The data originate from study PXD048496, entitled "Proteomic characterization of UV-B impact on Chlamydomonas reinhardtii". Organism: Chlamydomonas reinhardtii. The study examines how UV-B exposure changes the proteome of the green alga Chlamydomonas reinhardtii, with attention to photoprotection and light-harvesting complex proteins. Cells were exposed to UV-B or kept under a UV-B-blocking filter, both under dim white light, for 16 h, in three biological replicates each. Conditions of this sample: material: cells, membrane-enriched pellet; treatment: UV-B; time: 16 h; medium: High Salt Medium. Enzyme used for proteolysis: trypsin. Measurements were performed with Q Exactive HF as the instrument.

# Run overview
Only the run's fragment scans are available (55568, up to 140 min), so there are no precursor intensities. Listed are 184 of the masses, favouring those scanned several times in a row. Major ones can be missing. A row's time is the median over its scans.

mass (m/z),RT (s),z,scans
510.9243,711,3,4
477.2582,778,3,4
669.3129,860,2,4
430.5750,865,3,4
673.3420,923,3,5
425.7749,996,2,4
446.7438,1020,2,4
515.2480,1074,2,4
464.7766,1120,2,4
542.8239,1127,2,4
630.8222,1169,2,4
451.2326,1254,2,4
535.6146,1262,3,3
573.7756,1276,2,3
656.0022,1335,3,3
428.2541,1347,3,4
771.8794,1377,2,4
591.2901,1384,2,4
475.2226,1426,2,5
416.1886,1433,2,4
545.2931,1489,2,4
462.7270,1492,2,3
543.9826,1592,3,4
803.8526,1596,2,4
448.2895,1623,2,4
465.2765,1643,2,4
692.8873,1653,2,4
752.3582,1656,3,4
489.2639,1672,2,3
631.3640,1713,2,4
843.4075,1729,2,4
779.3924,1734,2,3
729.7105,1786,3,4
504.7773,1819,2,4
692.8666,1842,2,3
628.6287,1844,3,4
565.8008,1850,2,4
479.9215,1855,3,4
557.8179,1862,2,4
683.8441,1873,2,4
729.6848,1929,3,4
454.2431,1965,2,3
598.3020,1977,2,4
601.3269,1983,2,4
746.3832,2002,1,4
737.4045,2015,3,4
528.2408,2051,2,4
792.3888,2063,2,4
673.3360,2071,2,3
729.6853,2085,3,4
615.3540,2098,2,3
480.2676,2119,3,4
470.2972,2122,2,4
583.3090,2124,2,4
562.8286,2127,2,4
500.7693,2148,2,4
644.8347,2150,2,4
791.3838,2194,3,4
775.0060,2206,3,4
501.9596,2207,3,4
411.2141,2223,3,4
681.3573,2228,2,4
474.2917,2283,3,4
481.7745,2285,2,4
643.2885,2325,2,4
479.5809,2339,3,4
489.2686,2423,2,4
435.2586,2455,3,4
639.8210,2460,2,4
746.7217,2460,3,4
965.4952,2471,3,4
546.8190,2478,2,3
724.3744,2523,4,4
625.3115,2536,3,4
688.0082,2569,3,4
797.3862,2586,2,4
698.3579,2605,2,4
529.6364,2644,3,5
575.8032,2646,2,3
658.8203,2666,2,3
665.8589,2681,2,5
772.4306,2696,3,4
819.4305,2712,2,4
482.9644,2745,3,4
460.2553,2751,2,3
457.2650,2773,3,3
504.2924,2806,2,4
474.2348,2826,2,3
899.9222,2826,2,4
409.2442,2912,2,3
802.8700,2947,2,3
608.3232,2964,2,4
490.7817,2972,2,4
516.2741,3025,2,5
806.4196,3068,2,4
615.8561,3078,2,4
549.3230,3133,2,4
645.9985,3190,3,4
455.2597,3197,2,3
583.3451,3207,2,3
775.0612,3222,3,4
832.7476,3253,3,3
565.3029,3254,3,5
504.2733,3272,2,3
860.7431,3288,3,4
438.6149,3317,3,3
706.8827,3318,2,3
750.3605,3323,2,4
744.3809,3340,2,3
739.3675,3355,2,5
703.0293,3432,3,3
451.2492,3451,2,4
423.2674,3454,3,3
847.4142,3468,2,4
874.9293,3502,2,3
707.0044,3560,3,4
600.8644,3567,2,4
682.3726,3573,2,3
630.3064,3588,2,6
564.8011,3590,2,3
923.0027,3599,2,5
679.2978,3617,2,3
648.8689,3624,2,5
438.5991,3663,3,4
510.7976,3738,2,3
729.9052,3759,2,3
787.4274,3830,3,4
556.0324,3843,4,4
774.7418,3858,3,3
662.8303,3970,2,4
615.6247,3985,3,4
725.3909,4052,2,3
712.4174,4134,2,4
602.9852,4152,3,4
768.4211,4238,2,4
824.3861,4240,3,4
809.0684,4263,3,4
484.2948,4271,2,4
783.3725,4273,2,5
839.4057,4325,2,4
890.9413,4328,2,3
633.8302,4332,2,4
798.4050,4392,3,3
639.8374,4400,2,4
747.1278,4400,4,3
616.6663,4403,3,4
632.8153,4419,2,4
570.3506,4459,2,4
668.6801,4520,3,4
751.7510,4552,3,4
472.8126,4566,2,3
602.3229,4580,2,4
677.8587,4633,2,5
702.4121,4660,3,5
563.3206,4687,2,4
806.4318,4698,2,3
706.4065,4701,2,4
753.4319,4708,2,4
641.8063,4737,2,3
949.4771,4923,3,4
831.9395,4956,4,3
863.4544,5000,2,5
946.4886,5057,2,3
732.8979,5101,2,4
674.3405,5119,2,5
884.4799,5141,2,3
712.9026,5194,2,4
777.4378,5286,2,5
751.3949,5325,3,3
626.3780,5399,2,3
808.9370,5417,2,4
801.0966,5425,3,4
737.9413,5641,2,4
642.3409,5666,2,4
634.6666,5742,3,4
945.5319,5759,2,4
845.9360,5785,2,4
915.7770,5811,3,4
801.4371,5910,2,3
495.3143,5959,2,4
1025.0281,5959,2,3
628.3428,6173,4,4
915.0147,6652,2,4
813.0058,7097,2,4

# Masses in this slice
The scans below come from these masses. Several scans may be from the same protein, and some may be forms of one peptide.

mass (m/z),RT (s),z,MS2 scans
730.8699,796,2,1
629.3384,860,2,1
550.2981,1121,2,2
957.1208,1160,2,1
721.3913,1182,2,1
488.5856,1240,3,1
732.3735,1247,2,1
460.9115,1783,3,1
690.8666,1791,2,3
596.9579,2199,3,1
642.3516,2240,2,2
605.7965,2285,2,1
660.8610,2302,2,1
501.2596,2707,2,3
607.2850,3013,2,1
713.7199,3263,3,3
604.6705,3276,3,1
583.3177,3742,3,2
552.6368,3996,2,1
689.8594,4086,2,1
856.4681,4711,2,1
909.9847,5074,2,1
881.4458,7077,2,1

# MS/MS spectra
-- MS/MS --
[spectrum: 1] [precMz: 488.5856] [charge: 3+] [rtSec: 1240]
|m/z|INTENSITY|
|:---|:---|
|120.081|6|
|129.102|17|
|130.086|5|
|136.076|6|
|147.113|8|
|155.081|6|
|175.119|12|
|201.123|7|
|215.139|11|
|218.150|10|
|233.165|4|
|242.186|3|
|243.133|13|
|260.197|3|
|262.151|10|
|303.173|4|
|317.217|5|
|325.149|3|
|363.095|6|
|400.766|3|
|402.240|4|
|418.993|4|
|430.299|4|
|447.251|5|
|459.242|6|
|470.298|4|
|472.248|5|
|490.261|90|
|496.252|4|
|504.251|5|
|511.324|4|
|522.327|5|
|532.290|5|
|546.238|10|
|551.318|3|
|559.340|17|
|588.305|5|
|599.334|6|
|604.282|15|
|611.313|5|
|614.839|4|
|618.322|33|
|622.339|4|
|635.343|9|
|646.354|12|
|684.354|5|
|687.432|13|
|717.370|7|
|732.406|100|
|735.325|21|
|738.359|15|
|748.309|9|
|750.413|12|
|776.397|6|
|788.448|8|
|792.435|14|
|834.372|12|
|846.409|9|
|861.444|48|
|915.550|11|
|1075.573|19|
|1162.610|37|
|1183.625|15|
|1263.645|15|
Likeliest peptide: EATSC(cam)DLKELVAK
Confidence: 99%
Competing matches: none in contention
Peak labels: y1 +K at 147.113, y2 +A at 218.150, y3 +V at 317.217, y4 +L at 430.299, y5 +E at 559.340, y6 +K at 687.432, y7++ +L at 400.766, y8 +D at 915.550, y9 +C(cam) at 1075.573, y10 +S at 1162.610, y11 +T at 1263.645, y1-H2O at 129.102, y1-NH3 at 130.086, y2-NH3 at 201.123

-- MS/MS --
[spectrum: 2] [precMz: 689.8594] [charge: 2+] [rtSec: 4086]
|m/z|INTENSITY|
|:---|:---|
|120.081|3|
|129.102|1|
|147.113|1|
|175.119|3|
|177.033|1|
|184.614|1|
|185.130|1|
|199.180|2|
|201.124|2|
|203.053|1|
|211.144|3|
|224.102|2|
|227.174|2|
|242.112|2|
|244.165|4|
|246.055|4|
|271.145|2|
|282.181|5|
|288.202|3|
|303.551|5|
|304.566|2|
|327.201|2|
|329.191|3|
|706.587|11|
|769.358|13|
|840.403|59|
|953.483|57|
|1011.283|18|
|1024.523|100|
Likeliest peptide: GSPLALAQAYMTR
Confidence: 99%
Competing matches: none in contention
Peak labels: y1 +R at 175.119, y6 at 769.358, y7 +A at 840.403, y8 +L at 953.483, y9 +A at 1024.523, b3 +GSP at 242.112, b3-H2O at 224.102, internal PL at 211.144, internal PLA at 282.181

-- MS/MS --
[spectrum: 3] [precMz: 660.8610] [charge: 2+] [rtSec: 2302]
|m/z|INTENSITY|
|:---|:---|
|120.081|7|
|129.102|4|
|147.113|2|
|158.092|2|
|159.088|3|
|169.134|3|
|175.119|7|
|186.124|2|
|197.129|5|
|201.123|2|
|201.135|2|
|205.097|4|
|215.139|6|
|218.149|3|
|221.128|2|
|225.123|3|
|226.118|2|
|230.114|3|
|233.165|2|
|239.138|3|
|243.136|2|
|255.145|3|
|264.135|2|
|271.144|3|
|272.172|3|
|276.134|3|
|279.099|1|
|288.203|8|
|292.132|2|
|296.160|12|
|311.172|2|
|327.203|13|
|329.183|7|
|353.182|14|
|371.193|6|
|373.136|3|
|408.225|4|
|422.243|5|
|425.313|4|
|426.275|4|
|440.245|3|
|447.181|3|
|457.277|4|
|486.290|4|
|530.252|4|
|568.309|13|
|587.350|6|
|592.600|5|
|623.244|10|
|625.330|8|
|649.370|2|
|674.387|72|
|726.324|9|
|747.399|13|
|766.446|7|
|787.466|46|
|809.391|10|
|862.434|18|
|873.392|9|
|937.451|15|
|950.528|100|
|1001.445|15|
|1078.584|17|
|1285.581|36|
Likeliest peptide: ELQYISTTLPR
Confidence: 99%
Competing matches: none in contention
Peak labels: y1 +R at 175.119, y2 +P at 272.172, y5 +TTL at 587.350, y6 +S at 674.387, y7 +I at 787.466, y8 +Y at 950.528, y9 +Q at 1078.584, b2 +EL at 243.136, b3 +Q at 371.193, y1-NH3 at 158.092, y2-NH3 at 255.145, y6-NH3++ at 329.183, b2-H2O at 225.123, b3-H2O at 353.182, a2 at 215.139, internal IS at 201.123, internal QY-CO at 264.135, internal QY at 292.132
Apparently also in the isolation window: ATFGAFGNM(ox)FNK (2+), giving y1 at 147.113, y3 at 408.225, y6 at 726.324, y7 at 873.392, y9 at 1001.445

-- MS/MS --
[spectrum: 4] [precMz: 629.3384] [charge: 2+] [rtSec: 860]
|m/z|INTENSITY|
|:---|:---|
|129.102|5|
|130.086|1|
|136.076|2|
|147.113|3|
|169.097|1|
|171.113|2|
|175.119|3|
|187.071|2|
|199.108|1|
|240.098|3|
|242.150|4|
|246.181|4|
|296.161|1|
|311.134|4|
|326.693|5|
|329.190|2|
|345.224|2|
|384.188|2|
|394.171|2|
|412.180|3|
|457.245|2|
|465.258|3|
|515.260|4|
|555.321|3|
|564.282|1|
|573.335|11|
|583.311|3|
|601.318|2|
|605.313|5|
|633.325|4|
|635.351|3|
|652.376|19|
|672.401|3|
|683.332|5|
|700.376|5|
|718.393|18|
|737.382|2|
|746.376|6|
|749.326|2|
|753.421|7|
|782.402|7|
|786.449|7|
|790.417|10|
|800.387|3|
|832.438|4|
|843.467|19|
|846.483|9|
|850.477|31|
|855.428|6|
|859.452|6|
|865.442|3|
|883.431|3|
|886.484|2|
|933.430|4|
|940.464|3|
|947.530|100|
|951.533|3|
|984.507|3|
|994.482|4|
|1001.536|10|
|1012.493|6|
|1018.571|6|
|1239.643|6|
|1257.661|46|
Likeliest peptide: (pyro)-QQATKLETEVK
Confidence: 99%
Competing matches: none in contention
Peak labels: y1 +K at 147.113, y2 +V at 246.181, y5 +ETE at 605.313, y6 +L at 718.393, y7 +K at 846.483, y8 +T at 947.530, y9 +A at 1018.571, b2 +(pyro)-QQ at 240.098, b3 +A at 311.134, b4 +T at 412.180, b7 +KLE at 782.402, b9 +TE at 1012.493, y1-H2O at 129.102, y1-NH3 at 130.086, b4-H2O at 394.171, b6-H2O at 635.351, b8-H2O at 865.442, b9-H2O at 994.482, a4 at 384.188, parent at 1257.661
Apparently also in the isolation window: GEAGTGNVVEAVR (2+), giving y1 at 175.119, b2 at 187.071, y3 at 345.224, y5 at 573.335, y6 at 672.401, y7 at 786.449, y8 at 843.467, y10 at 1001.536

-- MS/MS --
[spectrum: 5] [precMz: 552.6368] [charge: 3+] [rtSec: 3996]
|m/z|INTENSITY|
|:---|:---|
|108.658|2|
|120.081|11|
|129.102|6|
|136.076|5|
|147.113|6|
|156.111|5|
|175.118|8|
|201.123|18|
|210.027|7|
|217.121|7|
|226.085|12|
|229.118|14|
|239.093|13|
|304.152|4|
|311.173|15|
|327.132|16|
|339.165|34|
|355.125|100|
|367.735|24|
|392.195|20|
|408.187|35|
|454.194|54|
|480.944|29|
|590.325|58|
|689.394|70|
Likeliest peptide: DLSELPAGAIVGSASLR
Confidence: 90%
Competing matches: none in contention
Peak labels: y1 +R at 175.118, y6 at 590.325, y7 +V at 689.394, b2 +DL at 229.118, a2 at 201.123

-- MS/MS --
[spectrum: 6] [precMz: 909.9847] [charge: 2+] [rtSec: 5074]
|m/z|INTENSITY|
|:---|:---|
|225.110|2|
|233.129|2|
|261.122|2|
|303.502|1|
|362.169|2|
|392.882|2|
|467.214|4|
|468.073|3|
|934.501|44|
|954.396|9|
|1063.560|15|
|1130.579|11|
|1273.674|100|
Likeliest peptide: LAPYTPIEPFEVLSSR
Confidence: 60%
Competing matches: none in contention
Peak labels: y8 at 934.501, y9 +E at 1063.560, y11 +PI at 1273.674, internal PY-CO at 233.129, internal PY at 261.122, internal PYT at 362.169

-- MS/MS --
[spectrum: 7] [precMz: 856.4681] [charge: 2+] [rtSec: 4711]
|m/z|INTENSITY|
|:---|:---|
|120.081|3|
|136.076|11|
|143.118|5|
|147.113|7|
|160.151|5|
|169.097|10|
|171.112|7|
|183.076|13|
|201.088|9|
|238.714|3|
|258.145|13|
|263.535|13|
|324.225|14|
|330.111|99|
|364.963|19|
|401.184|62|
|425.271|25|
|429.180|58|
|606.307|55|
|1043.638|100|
Likeliest peptide: (pyro)-QM(ox)AVIQPLLLTETQK
Confidence: 90%
Competing matches: none in contention
Peak labels: y1 +K at 147.113, y5 at 606.307, b3 +(pyro)-QM(ox)A at 330.111, b4 +V at 429.180, y2-NH3 at 258.145, a4 at 401.184, internal AV-CO at 143.118, internal AV at 171.112, internal PLL at 324.225

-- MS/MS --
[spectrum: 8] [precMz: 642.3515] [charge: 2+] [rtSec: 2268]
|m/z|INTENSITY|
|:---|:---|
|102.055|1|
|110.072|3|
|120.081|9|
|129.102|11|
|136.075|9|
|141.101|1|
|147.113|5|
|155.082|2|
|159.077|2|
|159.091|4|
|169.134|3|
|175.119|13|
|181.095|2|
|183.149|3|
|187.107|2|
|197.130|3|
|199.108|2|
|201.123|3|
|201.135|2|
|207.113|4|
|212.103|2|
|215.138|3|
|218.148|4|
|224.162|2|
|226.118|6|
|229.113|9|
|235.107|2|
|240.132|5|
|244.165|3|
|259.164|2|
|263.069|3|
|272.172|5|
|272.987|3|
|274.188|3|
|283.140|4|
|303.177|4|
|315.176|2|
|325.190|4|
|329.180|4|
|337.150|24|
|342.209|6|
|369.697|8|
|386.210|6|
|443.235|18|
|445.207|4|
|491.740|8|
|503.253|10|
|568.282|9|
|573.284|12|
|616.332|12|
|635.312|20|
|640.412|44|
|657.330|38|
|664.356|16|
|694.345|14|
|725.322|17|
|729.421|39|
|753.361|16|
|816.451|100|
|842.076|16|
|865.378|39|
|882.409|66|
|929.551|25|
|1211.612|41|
Likeliest peptide: EPQLSLLQAER
Confidence: 98%
Competing matches: none in contention
Peak labels: y1 +R at 175.119, y4 +QAE at 503.253, y5 +L at 616.332, y6 +L at 729.421, y7 +S at 816.451, y8 +L at 929.551, b3-H2O at 337.150, a1 at 102.055, a2 at 199.108, internal QLS at 329.180

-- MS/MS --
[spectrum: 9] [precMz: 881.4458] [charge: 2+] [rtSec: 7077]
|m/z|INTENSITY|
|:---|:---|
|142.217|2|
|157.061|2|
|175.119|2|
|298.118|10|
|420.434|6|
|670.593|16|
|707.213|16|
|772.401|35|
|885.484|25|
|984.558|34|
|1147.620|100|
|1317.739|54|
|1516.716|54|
Likeliest peptide: EWEGIYVLYSYLAR
Confidence: 99%
Competing matches: none in contention
Peak labels: y1 +R at 175.119, y6 at 772.401, y7 +L at 885.484, y8 +V at 984.558, y9 +Y at 1147.620, y11 +GI at 1317.739, b2-H2O at 298.118

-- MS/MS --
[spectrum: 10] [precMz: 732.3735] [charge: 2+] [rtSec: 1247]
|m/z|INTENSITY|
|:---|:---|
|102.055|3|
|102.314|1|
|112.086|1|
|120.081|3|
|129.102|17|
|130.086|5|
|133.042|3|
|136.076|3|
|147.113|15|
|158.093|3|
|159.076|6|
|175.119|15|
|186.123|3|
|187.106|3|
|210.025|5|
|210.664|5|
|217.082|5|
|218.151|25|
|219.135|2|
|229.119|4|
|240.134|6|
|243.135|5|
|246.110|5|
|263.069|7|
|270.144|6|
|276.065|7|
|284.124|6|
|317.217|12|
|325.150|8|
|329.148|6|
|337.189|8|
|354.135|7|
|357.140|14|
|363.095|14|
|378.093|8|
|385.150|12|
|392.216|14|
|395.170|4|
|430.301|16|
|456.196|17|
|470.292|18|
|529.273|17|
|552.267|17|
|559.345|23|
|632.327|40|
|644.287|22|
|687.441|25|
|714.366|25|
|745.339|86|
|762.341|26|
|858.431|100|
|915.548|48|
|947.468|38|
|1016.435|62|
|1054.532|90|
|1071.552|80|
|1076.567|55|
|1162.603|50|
The same neutral mass as scan 1, at another charge and at about the same time. Shared peaks include scan 1's y1, y2, y3, y4, y5, y6, y8 and y10.
Likeliest peptide: EATSC(cam)DLKELVAK
Confidence: 99%
Competing matches: none in contention
Peak labels: y1 +K at 147.113, y2 +A at 218.151, y3 +V at 317.217, y4 +L at 430.301, y5 +E at 559.345, y6 +K at 687.441, y8 +DL at 915.548, y10 +SC(cam) at 1162.603, y11++ +T at 632.327, y1-H2O at 129.102, y1-NH3 at 130.086, b3-H2O at 284.124, b9-H2O at 1016.435, a1 at 102.055, internal SC(cam)D at 363.095, C(cam) immonium at 133.042

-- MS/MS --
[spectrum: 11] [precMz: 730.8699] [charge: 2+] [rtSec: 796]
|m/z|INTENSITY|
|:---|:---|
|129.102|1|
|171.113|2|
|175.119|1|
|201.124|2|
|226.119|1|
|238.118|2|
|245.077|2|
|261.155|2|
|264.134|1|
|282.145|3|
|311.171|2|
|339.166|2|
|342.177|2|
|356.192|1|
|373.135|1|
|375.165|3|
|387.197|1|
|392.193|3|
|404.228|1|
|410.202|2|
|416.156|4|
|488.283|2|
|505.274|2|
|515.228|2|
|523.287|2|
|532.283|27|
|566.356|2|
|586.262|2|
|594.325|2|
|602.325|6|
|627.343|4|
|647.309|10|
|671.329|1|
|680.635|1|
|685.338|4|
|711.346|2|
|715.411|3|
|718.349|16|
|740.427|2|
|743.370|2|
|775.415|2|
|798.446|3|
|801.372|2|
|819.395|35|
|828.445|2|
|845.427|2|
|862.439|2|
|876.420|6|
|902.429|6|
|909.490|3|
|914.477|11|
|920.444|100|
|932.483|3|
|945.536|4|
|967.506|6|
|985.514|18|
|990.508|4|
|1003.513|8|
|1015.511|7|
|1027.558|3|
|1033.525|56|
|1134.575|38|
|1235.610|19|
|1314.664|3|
Likeliest peptide: AGPTTLTTADGATQR
Confidence: 99%
Competing matches: none in contention
Peak labels: y1 +R at 175.119, y3 +TQ at 404.228, y5 +GA at 532.283, y6 +D at 647.309, y7 +A at 718.349, y8 +T at 819.395, y8++ at 410.202, y9 +T at 920.444, y10 +L at 1033.525, y11 +T at 1134.575, b3 +AGP at 226.119, y3-NH3 at 387.197, y9-H2O at 902.429, y10-H2O at 1015.511, y13-H2O at 1314.664, b6-H2O at 523.287
Apparently also in the isolation window: EVDEQM(ox)LNVQNK (2+), giving y2 at 261.155, y4 at 488.283, y5 at 602.325, y6 at 715.411, y8 at 990.508

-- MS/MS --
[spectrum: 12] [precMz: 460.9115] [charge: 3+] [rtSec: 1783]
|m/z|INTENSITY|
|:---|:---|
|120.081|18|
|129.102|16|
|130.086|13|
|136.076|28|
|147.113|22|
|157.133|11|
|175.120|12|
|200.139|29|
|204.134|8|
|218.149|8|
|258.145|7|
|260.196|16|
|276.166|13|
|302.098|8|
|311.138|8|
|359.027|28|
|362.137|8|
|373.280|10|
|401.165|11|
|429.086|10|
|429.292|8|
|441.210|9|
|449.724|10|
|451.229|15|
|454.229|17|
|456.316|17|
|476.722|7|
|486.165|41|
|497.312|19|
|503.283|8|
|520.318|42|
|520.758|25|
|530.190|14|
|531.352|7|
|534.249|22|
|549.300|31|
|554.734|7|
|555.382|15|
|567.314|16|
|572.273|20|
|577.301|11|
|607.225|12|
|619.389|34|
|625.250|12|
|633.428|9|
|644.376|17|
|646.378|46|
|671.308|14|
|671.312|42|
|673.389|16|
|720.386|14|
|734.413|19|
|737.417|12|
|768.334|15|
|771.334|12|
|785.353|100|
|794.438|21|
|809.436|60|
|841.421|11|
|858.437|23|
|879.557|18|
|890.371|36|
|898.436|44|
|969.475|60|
Likeliest peptide: NLLAALNHEETR
Confidence: 99%
Competing matches: none in contention
Peak labels: y1 +R at 175.120, y2 +T at 276.166, y4 +EE at 534.249, y5 +H at 671.312, y6 +N at 785.353, y7 +L at 898.436, y7++ at 449.724, y8 +A at 969.475, y9++ +A at 520.758, y10++ +L at 577.301, y6-NH3 at 768.334, y7-NH3++ at 441.210, y8-NH3++ at 476.722, a2 at 200.139

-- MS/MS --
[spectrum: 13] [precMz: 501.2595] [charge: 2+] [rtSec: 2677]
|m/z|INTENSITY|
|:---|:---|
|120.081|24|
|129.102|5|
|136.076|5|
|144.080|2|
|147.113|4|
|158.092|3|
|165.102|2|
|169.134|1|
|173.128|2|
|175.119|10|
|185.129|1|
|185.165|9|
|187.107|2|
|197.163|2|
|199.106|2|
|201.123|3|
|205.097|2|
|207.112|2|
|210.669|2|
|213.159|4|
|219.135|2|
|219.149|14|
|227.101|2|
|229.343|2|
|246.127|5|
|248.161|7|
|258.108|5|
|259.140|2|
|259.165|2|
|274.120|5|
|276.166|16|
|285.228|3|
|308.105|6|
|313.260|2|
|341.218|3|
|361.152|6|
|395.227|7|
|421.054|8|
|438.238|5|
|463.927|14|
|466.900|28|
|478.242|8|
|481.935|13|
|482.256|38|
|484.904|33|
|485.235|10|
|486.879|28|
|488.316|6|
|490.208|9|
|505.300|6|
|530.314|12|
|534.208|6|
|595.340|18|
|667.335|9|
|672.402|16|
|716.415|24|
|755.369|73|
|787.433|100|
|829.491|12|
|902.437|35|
Likeliest peptide: VFC(cam)ISFTK
Confidence: 99%
Competing matches: none in contention
Peak labels: y1 +K at 147.113, y2 +T at 248.161, y3 +F at 395.227, y4 +S at 482.256, y5 +I at 595.340, y6 +C(cam) at 755.369, y7 +F at 902.437, y1-H2O at 129.102, a2 at 219.149, internal C(cam)IS at 361.152, F immonium at 120.081

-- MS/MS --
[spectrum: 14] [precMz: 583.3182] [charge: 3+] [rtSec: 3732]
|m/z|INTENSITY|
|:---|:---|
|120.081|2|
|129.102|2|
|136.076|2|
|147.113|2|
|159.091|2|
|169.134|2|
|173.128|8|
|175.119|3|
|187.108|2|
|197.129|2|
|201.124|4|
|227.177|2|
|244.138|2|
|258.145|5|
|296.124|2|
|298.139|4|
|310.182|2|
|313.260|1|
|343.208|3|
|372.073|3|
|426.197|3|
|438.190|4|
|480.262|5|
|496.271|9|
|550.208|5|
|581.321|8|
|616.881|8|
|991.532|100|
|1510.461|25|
Likeliest peptide: SLGALSDLPAELTHPAR
Confidence: 90%
Competing matches: none in contention
Peak labels: y1 +R at 175.119, y3 +PA at 343.208, y5 +TH at 581.321, y9 at 991.532, y9++ at 496.271, b2 +SL at 201.124, b3 +G at 258.145, a2 at 173.128, internal PAE at 298.139

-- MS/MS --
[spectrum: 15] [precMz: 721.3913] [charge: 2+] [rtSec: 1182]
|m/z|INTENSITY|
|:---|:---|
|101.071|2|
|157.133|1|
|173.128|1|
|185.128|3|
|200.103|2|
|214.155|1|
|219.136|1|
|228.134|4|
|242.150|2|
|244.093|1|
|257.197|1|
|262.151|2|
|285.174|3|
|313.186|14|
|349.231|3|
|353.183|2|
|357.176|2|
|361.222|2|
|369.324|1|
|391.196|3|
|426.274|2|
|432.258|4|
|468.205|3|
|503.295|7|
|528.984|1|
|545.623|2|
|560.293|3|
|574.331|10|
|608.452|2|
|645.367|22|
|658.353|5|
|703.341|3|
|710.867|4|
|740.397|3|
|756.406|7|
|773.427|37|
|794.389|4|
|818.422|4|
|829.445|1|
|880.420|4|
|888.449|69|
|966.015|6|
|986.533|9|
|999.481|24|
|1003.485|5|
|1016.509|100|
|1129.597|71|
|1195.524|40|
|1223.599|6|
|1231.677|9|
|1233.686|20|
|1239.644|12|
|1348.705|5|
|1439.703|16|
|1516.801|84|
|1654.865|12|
Likeliest peptide: LAQLQDQAAAAVSR
Confidence: 99%
Competing matches: none in contention
Peak labels: y2 +SR at 262.151, y3 +V at 361.222, y4 +A at 432.258, y5 +A at 503.295, y6 +A at 574.331, y7 +A at 645.367, y8 +Q at 773.427, y9 +D at 888.449, y10 +Q at 1016.509, y11 +L at 1129.597, b2 +LA at 185.128, b3 +Q at 313.186, b4 +L at 426.274, y8-NH3 at 756.406, y10-NH3 at 999.481, y12-H2O at 1239.644, a2 at 157.133, internal AQ at 200.103, internal QL-CO at 214.155, internal QL at 242.150, internal QD at 244.093, internal LQD at 357.176, Q immonium at 101.071

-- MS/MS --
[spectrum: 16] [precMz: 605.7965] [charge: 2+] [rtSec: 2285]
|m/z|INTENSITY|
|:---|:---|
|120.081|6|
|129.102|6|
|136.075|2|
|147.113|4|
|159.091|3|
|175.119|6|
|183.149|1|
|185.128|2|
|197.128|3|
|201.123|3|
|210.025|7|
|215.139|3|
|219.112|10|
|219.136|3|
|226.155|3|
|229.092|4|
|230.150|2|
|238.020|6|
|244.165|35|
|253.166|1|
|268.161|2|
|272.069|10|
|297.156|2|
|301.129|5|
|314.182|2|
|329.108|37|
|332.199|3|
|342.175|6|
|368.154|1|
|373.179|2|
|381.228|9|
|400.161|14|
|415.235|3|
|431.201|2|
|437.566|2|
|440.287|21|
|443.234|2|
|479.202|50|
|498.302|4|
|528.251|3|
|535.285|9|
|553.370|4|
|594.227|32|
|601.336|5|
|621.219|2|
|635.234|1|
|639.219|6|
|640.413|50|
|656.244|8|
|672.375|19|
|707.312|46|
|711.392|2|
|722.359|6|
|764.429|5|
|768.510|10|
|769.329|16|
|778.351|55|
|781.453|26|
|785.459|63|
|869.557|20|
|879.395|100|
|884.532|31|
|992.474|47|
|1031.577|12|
Likeliest peptide: AFLTALDGSC(cam)R
Confidence: 99%
Competing matches: none in contention
Peak labels: y1 +R at 175.119, y4 +GSC(cam) at 479.202, y5 +D at 594.227, y6 +L at 707.312, y7 +A at 778.351, y8 +T at 879.395, y9 +L at 992.474, b2 +AF at 219.112, b3 +L at 332.199, y8-H2O++ at 431.201, b3-H2O at 314.182, b4-H2O at 415.235, internal AL at 185.128, internal LT-H2O at 197.128, internal LT at 215.139, F immonium at 120.081

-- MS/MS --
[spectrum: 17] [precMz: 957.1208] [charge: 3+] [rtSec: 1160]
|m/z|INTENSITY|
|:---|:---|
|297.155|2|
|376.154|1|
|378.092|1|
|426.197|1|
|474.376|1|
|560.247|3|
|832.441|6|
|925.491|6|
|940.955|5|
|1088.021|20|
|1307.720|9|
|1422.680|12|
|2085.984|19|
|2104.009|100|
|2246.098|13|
Likeliest peptide: STSGSGFAAPGAAEQQDSTTSVSKEELAR
Confidence: 60%
Competing matches: none in contention
Peak labels: y7 at 832.441, y13 at 1422.680, y20 at 2104.009, y21++ +A at 1088.021, y22 +A at 2246.098, y20-H2O at 2085.984, internal AAPG at 297.155, internal PGAAE at 426.197

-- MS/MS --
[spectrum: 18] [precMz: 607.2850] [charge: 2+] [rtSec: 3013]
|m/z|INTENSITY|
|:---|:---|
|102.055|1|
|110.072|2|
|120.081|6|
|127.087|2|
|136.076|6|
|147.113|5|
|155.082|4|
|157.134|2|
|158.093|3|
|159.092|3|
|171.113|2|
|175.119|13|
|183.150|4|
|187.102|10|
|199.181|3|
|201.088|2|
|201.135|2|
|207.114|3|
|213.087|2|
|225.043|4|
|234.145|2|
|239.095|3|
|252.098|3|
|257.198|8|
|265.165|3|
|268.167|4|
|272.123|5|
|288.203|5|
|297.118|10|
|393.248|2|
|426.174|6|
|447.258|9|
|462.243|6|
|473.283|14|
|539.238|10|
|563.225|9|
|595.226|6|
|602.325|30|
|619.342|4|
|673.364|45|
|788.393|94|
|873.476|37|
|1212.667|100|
Likeliest peptide: (pyro)-QWQDAENALR
Confidence: 99%
Competing matches: none in contention
Peak labels: y1 +R at 175.119, y2 +L at 288.203, y4 +NA at 473.283, y5 +E at 602.325, y6 +A at 673.364, y7 +D at 788.393, b3 +(pyro)-QWQ at 426.174, y1-NH3 at 158.093, internal AE at 201.088, E immonium at 102.055, W immonium at 159.092

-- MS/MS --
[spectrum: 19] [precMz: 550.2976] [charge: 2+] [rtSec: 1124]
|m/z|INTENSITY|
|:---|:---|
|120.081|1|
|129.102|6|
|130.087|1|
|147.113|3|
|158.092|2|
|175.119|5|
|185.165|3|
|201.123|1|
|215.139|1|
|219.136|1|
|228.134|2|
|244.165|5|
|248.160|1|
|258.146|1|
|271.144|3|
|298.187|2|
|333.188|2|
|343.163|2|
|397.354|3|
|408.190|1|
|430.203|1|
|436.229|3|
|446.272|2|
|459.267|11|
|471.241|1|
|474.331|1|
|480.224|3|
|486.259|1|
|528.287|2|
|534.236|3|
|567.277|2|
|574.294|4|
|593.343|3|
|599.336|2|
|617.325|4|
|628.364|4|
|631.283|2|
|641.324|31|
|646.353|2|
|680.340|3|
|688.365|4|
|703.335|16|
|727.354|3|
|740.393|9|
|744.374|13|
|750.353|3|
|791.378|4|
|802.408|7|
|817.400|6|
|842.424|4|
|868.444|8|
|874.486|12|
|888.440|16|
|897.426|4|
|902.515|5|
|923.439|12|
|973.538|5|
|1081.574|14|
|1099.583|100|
Likeliest peptide: (fo)-LRVEDVQGR
Confidence: 75%
Competing matches: none in contention
Peak labels: y1 +R at 175.119, y4 +VQG at 459.267, y5 +D at 574.294, y6 +E at 703.335, y7 +V at 802.408, b2 +(fo)-LR at 298.187, b5 +VED at 641.324, b6 +V at 740.393, b7 +Q at 868.444, y1-NH3 at 158.092, y6-H2O++ at 343.163, y8-NH3++ at 471.241, parent at 1099.583

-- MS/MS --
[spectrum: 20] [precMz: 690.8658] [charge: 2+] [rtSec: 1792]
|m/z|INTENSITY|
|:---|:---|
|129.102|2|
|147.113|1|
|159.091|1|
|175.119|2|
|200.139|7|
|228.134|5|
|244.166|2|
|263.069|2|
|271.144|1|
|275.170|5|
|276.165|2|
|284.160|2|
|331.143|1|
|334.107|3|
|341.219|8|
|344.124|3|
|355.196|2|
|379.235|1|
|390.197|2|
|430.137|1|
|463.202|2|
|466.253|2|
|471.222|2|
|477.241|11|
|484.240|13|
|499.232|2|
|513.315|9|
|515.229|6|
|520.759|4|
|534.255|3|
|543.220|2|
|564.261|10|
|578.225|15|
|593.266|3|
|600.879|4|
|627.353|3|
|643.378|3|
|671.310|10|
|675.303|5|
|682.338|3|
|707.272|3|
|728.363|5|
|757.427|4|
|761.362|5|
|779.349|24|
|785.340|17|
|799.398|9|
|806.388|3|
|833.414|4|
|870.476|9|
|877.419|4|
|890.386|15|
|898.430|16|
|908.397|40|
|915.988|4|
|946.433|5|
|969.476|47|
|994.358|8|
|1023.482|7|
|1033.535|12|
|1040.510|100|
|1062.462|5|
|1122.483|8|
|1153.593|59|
Same neutral mass as scan 12, at another charge and at about the same time. Shared peaks include that scan's y1, y2, y4, y5, y7, y8 and y9++.
Likeliest peptide: NLLAALNHEETR
Confidence: 99%
Competing matches: none in contention
Peak labels: y1 +R at 175.119, y2 +T at 276.165, y4 +EE at 534.255, y5 +H at 671.310, y7 +LN at 898.430, y8 +A at 969.476, y9 +A at 1040.510, y9++ at 520.759, y10 +L at 1153.593, b2 +NL at 228.134, b3 +L at 341.219, y9-NH3 at 1023.482, a2 at 200.139
Apparently also in the isolation window: SPVAEPFAM(ox)DVESQSSDGAK (3+), giving y1 at 147.113, y3 at 275.170, b3 at 284.160, b4 at 355.196, y4 at 390.197, b5 at 484.240, y6 at 564.261, b7 at 728.363, y8 at 779.349, b8 at 799.398, y9 at 908.397, b9 at 946.433, y11 at 1122.483

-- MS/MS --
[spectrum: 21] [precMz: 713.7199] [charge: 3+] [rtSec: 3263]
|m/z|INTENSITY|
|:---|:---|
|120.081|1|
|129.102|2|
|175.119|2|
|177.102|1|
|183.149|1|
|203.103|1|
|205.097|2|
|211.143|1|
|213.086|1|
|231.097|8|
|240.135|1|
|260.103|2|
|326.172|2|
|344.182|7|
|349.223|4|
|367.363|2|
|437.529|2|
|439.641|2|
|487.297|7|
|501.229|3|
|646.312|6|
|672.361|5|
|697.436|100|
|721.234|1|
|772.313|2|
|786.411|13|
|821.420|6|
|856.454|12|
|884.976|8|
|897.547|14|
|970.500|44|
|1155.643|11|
Likeliest peptide: GFEKPSPIQEESIPIALAGR
Confidence: 90%
Competing matches: none in contention
Peak labels: y1 +R at 175.119, y5 at 487.297, y7 +PI at 697.436, y7++ at 349.223, y9 +SI at 897.547, y11 +EE at 1155.643, b2 +GF at 205.097, b6 at 646.312, b8 +PI at 856.454, a2 at 177.102, internal PI-CO at 183.149, internal PI at 211.143, F immonium at 120.081

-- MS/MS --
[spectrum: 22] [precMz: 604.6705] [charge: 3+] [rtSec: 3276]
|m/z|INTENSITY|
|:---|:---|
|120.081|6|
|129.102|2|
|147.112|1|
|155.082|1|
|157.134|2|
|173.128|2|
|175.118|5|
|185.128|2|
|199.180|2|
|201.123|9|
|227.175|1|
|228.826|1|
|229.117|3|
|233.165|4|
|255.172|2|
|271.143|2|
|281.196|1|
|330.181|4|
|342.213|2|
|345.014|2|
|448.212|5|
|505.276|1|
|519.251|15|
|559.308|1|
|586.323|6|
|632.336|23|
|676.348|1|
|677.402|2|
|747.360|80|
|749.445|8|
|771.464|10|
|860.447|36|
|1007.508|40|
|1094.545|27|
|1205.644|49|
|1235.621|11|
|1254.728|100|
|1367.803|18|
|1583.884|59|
Likeliest peptide: DLSELPAGAIVGSASLRR
Confidence: 60%
Competing matches: none in contention
Peak labels: y1 +R at 175.118, y13 at 1254.728, y14 +L at 1367.803, y16 +SE at 1583.884, b2 +DL at 229.117, a2 at 201.123
Apparently also in the isolation window: ISFIDLAGSER (2+), giving y4 at 448.212, y5 at 519.251, y6 at 632.336, y7 at 747.360, y8 at 860.447, y9 at 1007.508, y10 at 1094.545

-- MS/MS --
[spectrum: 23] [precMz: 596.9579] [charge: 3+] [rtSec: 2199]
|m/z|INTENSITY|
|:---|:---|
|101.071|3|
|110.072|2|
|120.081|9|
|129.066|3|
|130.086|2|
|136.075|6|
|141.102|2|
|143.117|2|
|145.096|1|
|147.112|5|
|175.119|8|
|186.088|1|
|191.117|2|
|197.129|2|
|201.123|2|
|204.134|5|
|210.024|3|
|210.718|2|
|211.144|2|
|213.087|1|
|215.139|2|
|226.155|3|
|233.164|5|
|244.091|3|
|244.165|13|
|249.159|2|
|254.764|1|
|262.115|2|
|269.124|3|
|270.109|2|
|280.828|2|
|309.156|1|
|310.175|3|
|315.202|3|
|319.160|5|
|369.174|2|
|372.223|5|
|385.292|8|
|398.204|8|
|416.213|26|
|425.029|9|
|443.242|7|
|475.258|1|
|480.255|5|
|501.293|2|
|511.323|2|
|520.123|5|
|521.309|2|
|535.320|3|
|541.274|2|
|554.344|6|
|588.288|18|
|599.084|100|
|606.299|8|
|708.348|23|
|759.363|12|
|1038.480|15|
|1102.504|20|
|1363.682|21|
Likeliest peptide: GADGM(ox)LHFSGLVATPDGK
Confidence: 90%
Competing matches: none in contention
Peak labels: y1 +K at 147.112, y2 +G at 204.134, y3 +D at 319.160, y4 +P at 416.213, b2 +GA at 129.066, b3 +D at 244.091, b11 at 1102.504, y1-NH3 at 130.086, y4-H2O at 398.204, y12-NH3++ at 606.299, a2 at 101.071, internal PDG at 270.109, H immonium at 110.072, F immonium at 120.081

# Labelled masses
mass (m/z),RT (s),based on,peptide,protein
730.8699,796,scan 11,AGPTTLTTADGATQR,Uncharacterized protein (A0A2K3E125)
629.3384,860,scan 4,(pyro)-QQATKLETEVK,Uncharacterized protein (A0A2K3DMK6)
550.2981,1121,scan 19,(fo)-LRVEDVQGR (uncertain),"CHLREDRAFT_168484, if the peptide is right"
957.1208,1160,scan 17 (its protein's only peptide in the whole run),STSGSGFAAPGAAEQQDSTTSVSKEELAR (uncertain),"Uncharacterized protein (A0A2K3DCG6), if the peptide is right (rests on one peptide)"
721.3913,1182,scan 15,LAQLQDQAAAAVSR,Uncharacterized protein (A0A2K3DMK6)
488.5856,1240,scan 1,EATSC(cam)DLKELVAK,CHLREDRAFT_168484
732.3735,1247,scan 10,EATSC(cam)DLKELVAK,CHLREDRAFT_168484
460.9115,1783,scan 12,NLLAALNHEETR,"Porphobilinogen deaminase, chloroplastic (A8JFB1)"
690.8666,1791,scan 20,NLLAALNHEETR,"Porphobilinogen deaminase, chloroplastic (A8JFB1)"
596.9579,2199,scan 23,GADGM(ox)LHFSGLVATPDGK,"Porphobilinogen deaminase, chloroplastic (A8JFB1)"
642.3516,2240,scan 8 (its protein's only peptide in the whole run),EPQLSLLQAER,ELMO domain-containing protein (A0A2K3D5R4) (rests on one peptide)
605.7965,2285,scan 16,AFLTALDGSC(cam)R,"Porphobilinogen deaminase, chloroplastic (A8JFB1)"
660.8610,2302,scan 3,ELQYISTTLPR,Uncharacterized protein (A0A2K3CPQ6)
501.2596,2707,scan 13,VFC(cam)ISFTK,CHLREDRAFT_168484
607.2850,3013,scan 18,(pyro)-QWQDAENALR,Uncharacterized protein (A0A2K3DMK6)
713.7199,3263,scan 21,GFEKPSPIQEESIPIALAGR,RNA helicase (A8IT25)
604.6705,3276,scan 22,DLSELPAGAIVGSASLRR (uncertain),"Porphobilinogen deaminase, chloroplastic (A8JFB1), if the peptide is right"
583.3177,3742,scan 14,SLGALSDLPAELTHPAR,Uncharacterized protein (A0A2K3E125)
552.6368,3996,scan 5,DLSELPAGAIVGSASLR,"Porphobilinogen deaminase, chloroplastic (A8JFB1)"
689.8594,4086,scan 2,GSPLALAQAYMTR,"Porphobilinogen deaminase, chloroplastic (A8JFB1)"
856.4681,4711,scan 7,(pyro)-QM(ox)AVIQPLLLTETQK,Uncharacterized protein (A8J8Z0)
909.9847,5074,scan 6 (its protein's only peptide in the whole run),LAPYTPIEPFEVLSSR (uncertain),"histidinol-phosphate transaminase (A8J3D3), if the peptide is right (rests on one peptide)"
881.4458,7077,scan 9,EWEGIYVLYSYLAR,Uncharacterized protein (A8J5Y7)

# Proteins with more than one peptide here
- Scans 1, 10 and 13: 2 peptides of Small ribosomal subunit protein eS1 (CHLREDRAFT_168484, A8HS48). These scans cover residues 137-144 and 175-187 of its 259 residues. Scan 19 may belong here too.
- Scans 2, 5, 12, 16, 20 and 23: 5 peptides of Porphobilinogen deaminase, chloroplastic (CHLRE_16g663900v5, A8JFB1). These scans cover residues 49-61, 156-172, 255-266, 274-284 and 294-311 of its 349 residues. Scan 22 may belong here too.
- Scans 4, 15 and 18: 3 peptides of Uncharacterized protein (CHLRE_06g259100v5, A0A2K3DMK6). These scans cover residues 759-768, 800-810 and 1054-1067 of its 1304 residues.
- Scans 11 and 14: 2 peptides of Uncharacterized protein (CHLRE_02g087150v5, A0A2K3E125). These scans cover residues 239-253 and 528-544 of its 578 residues.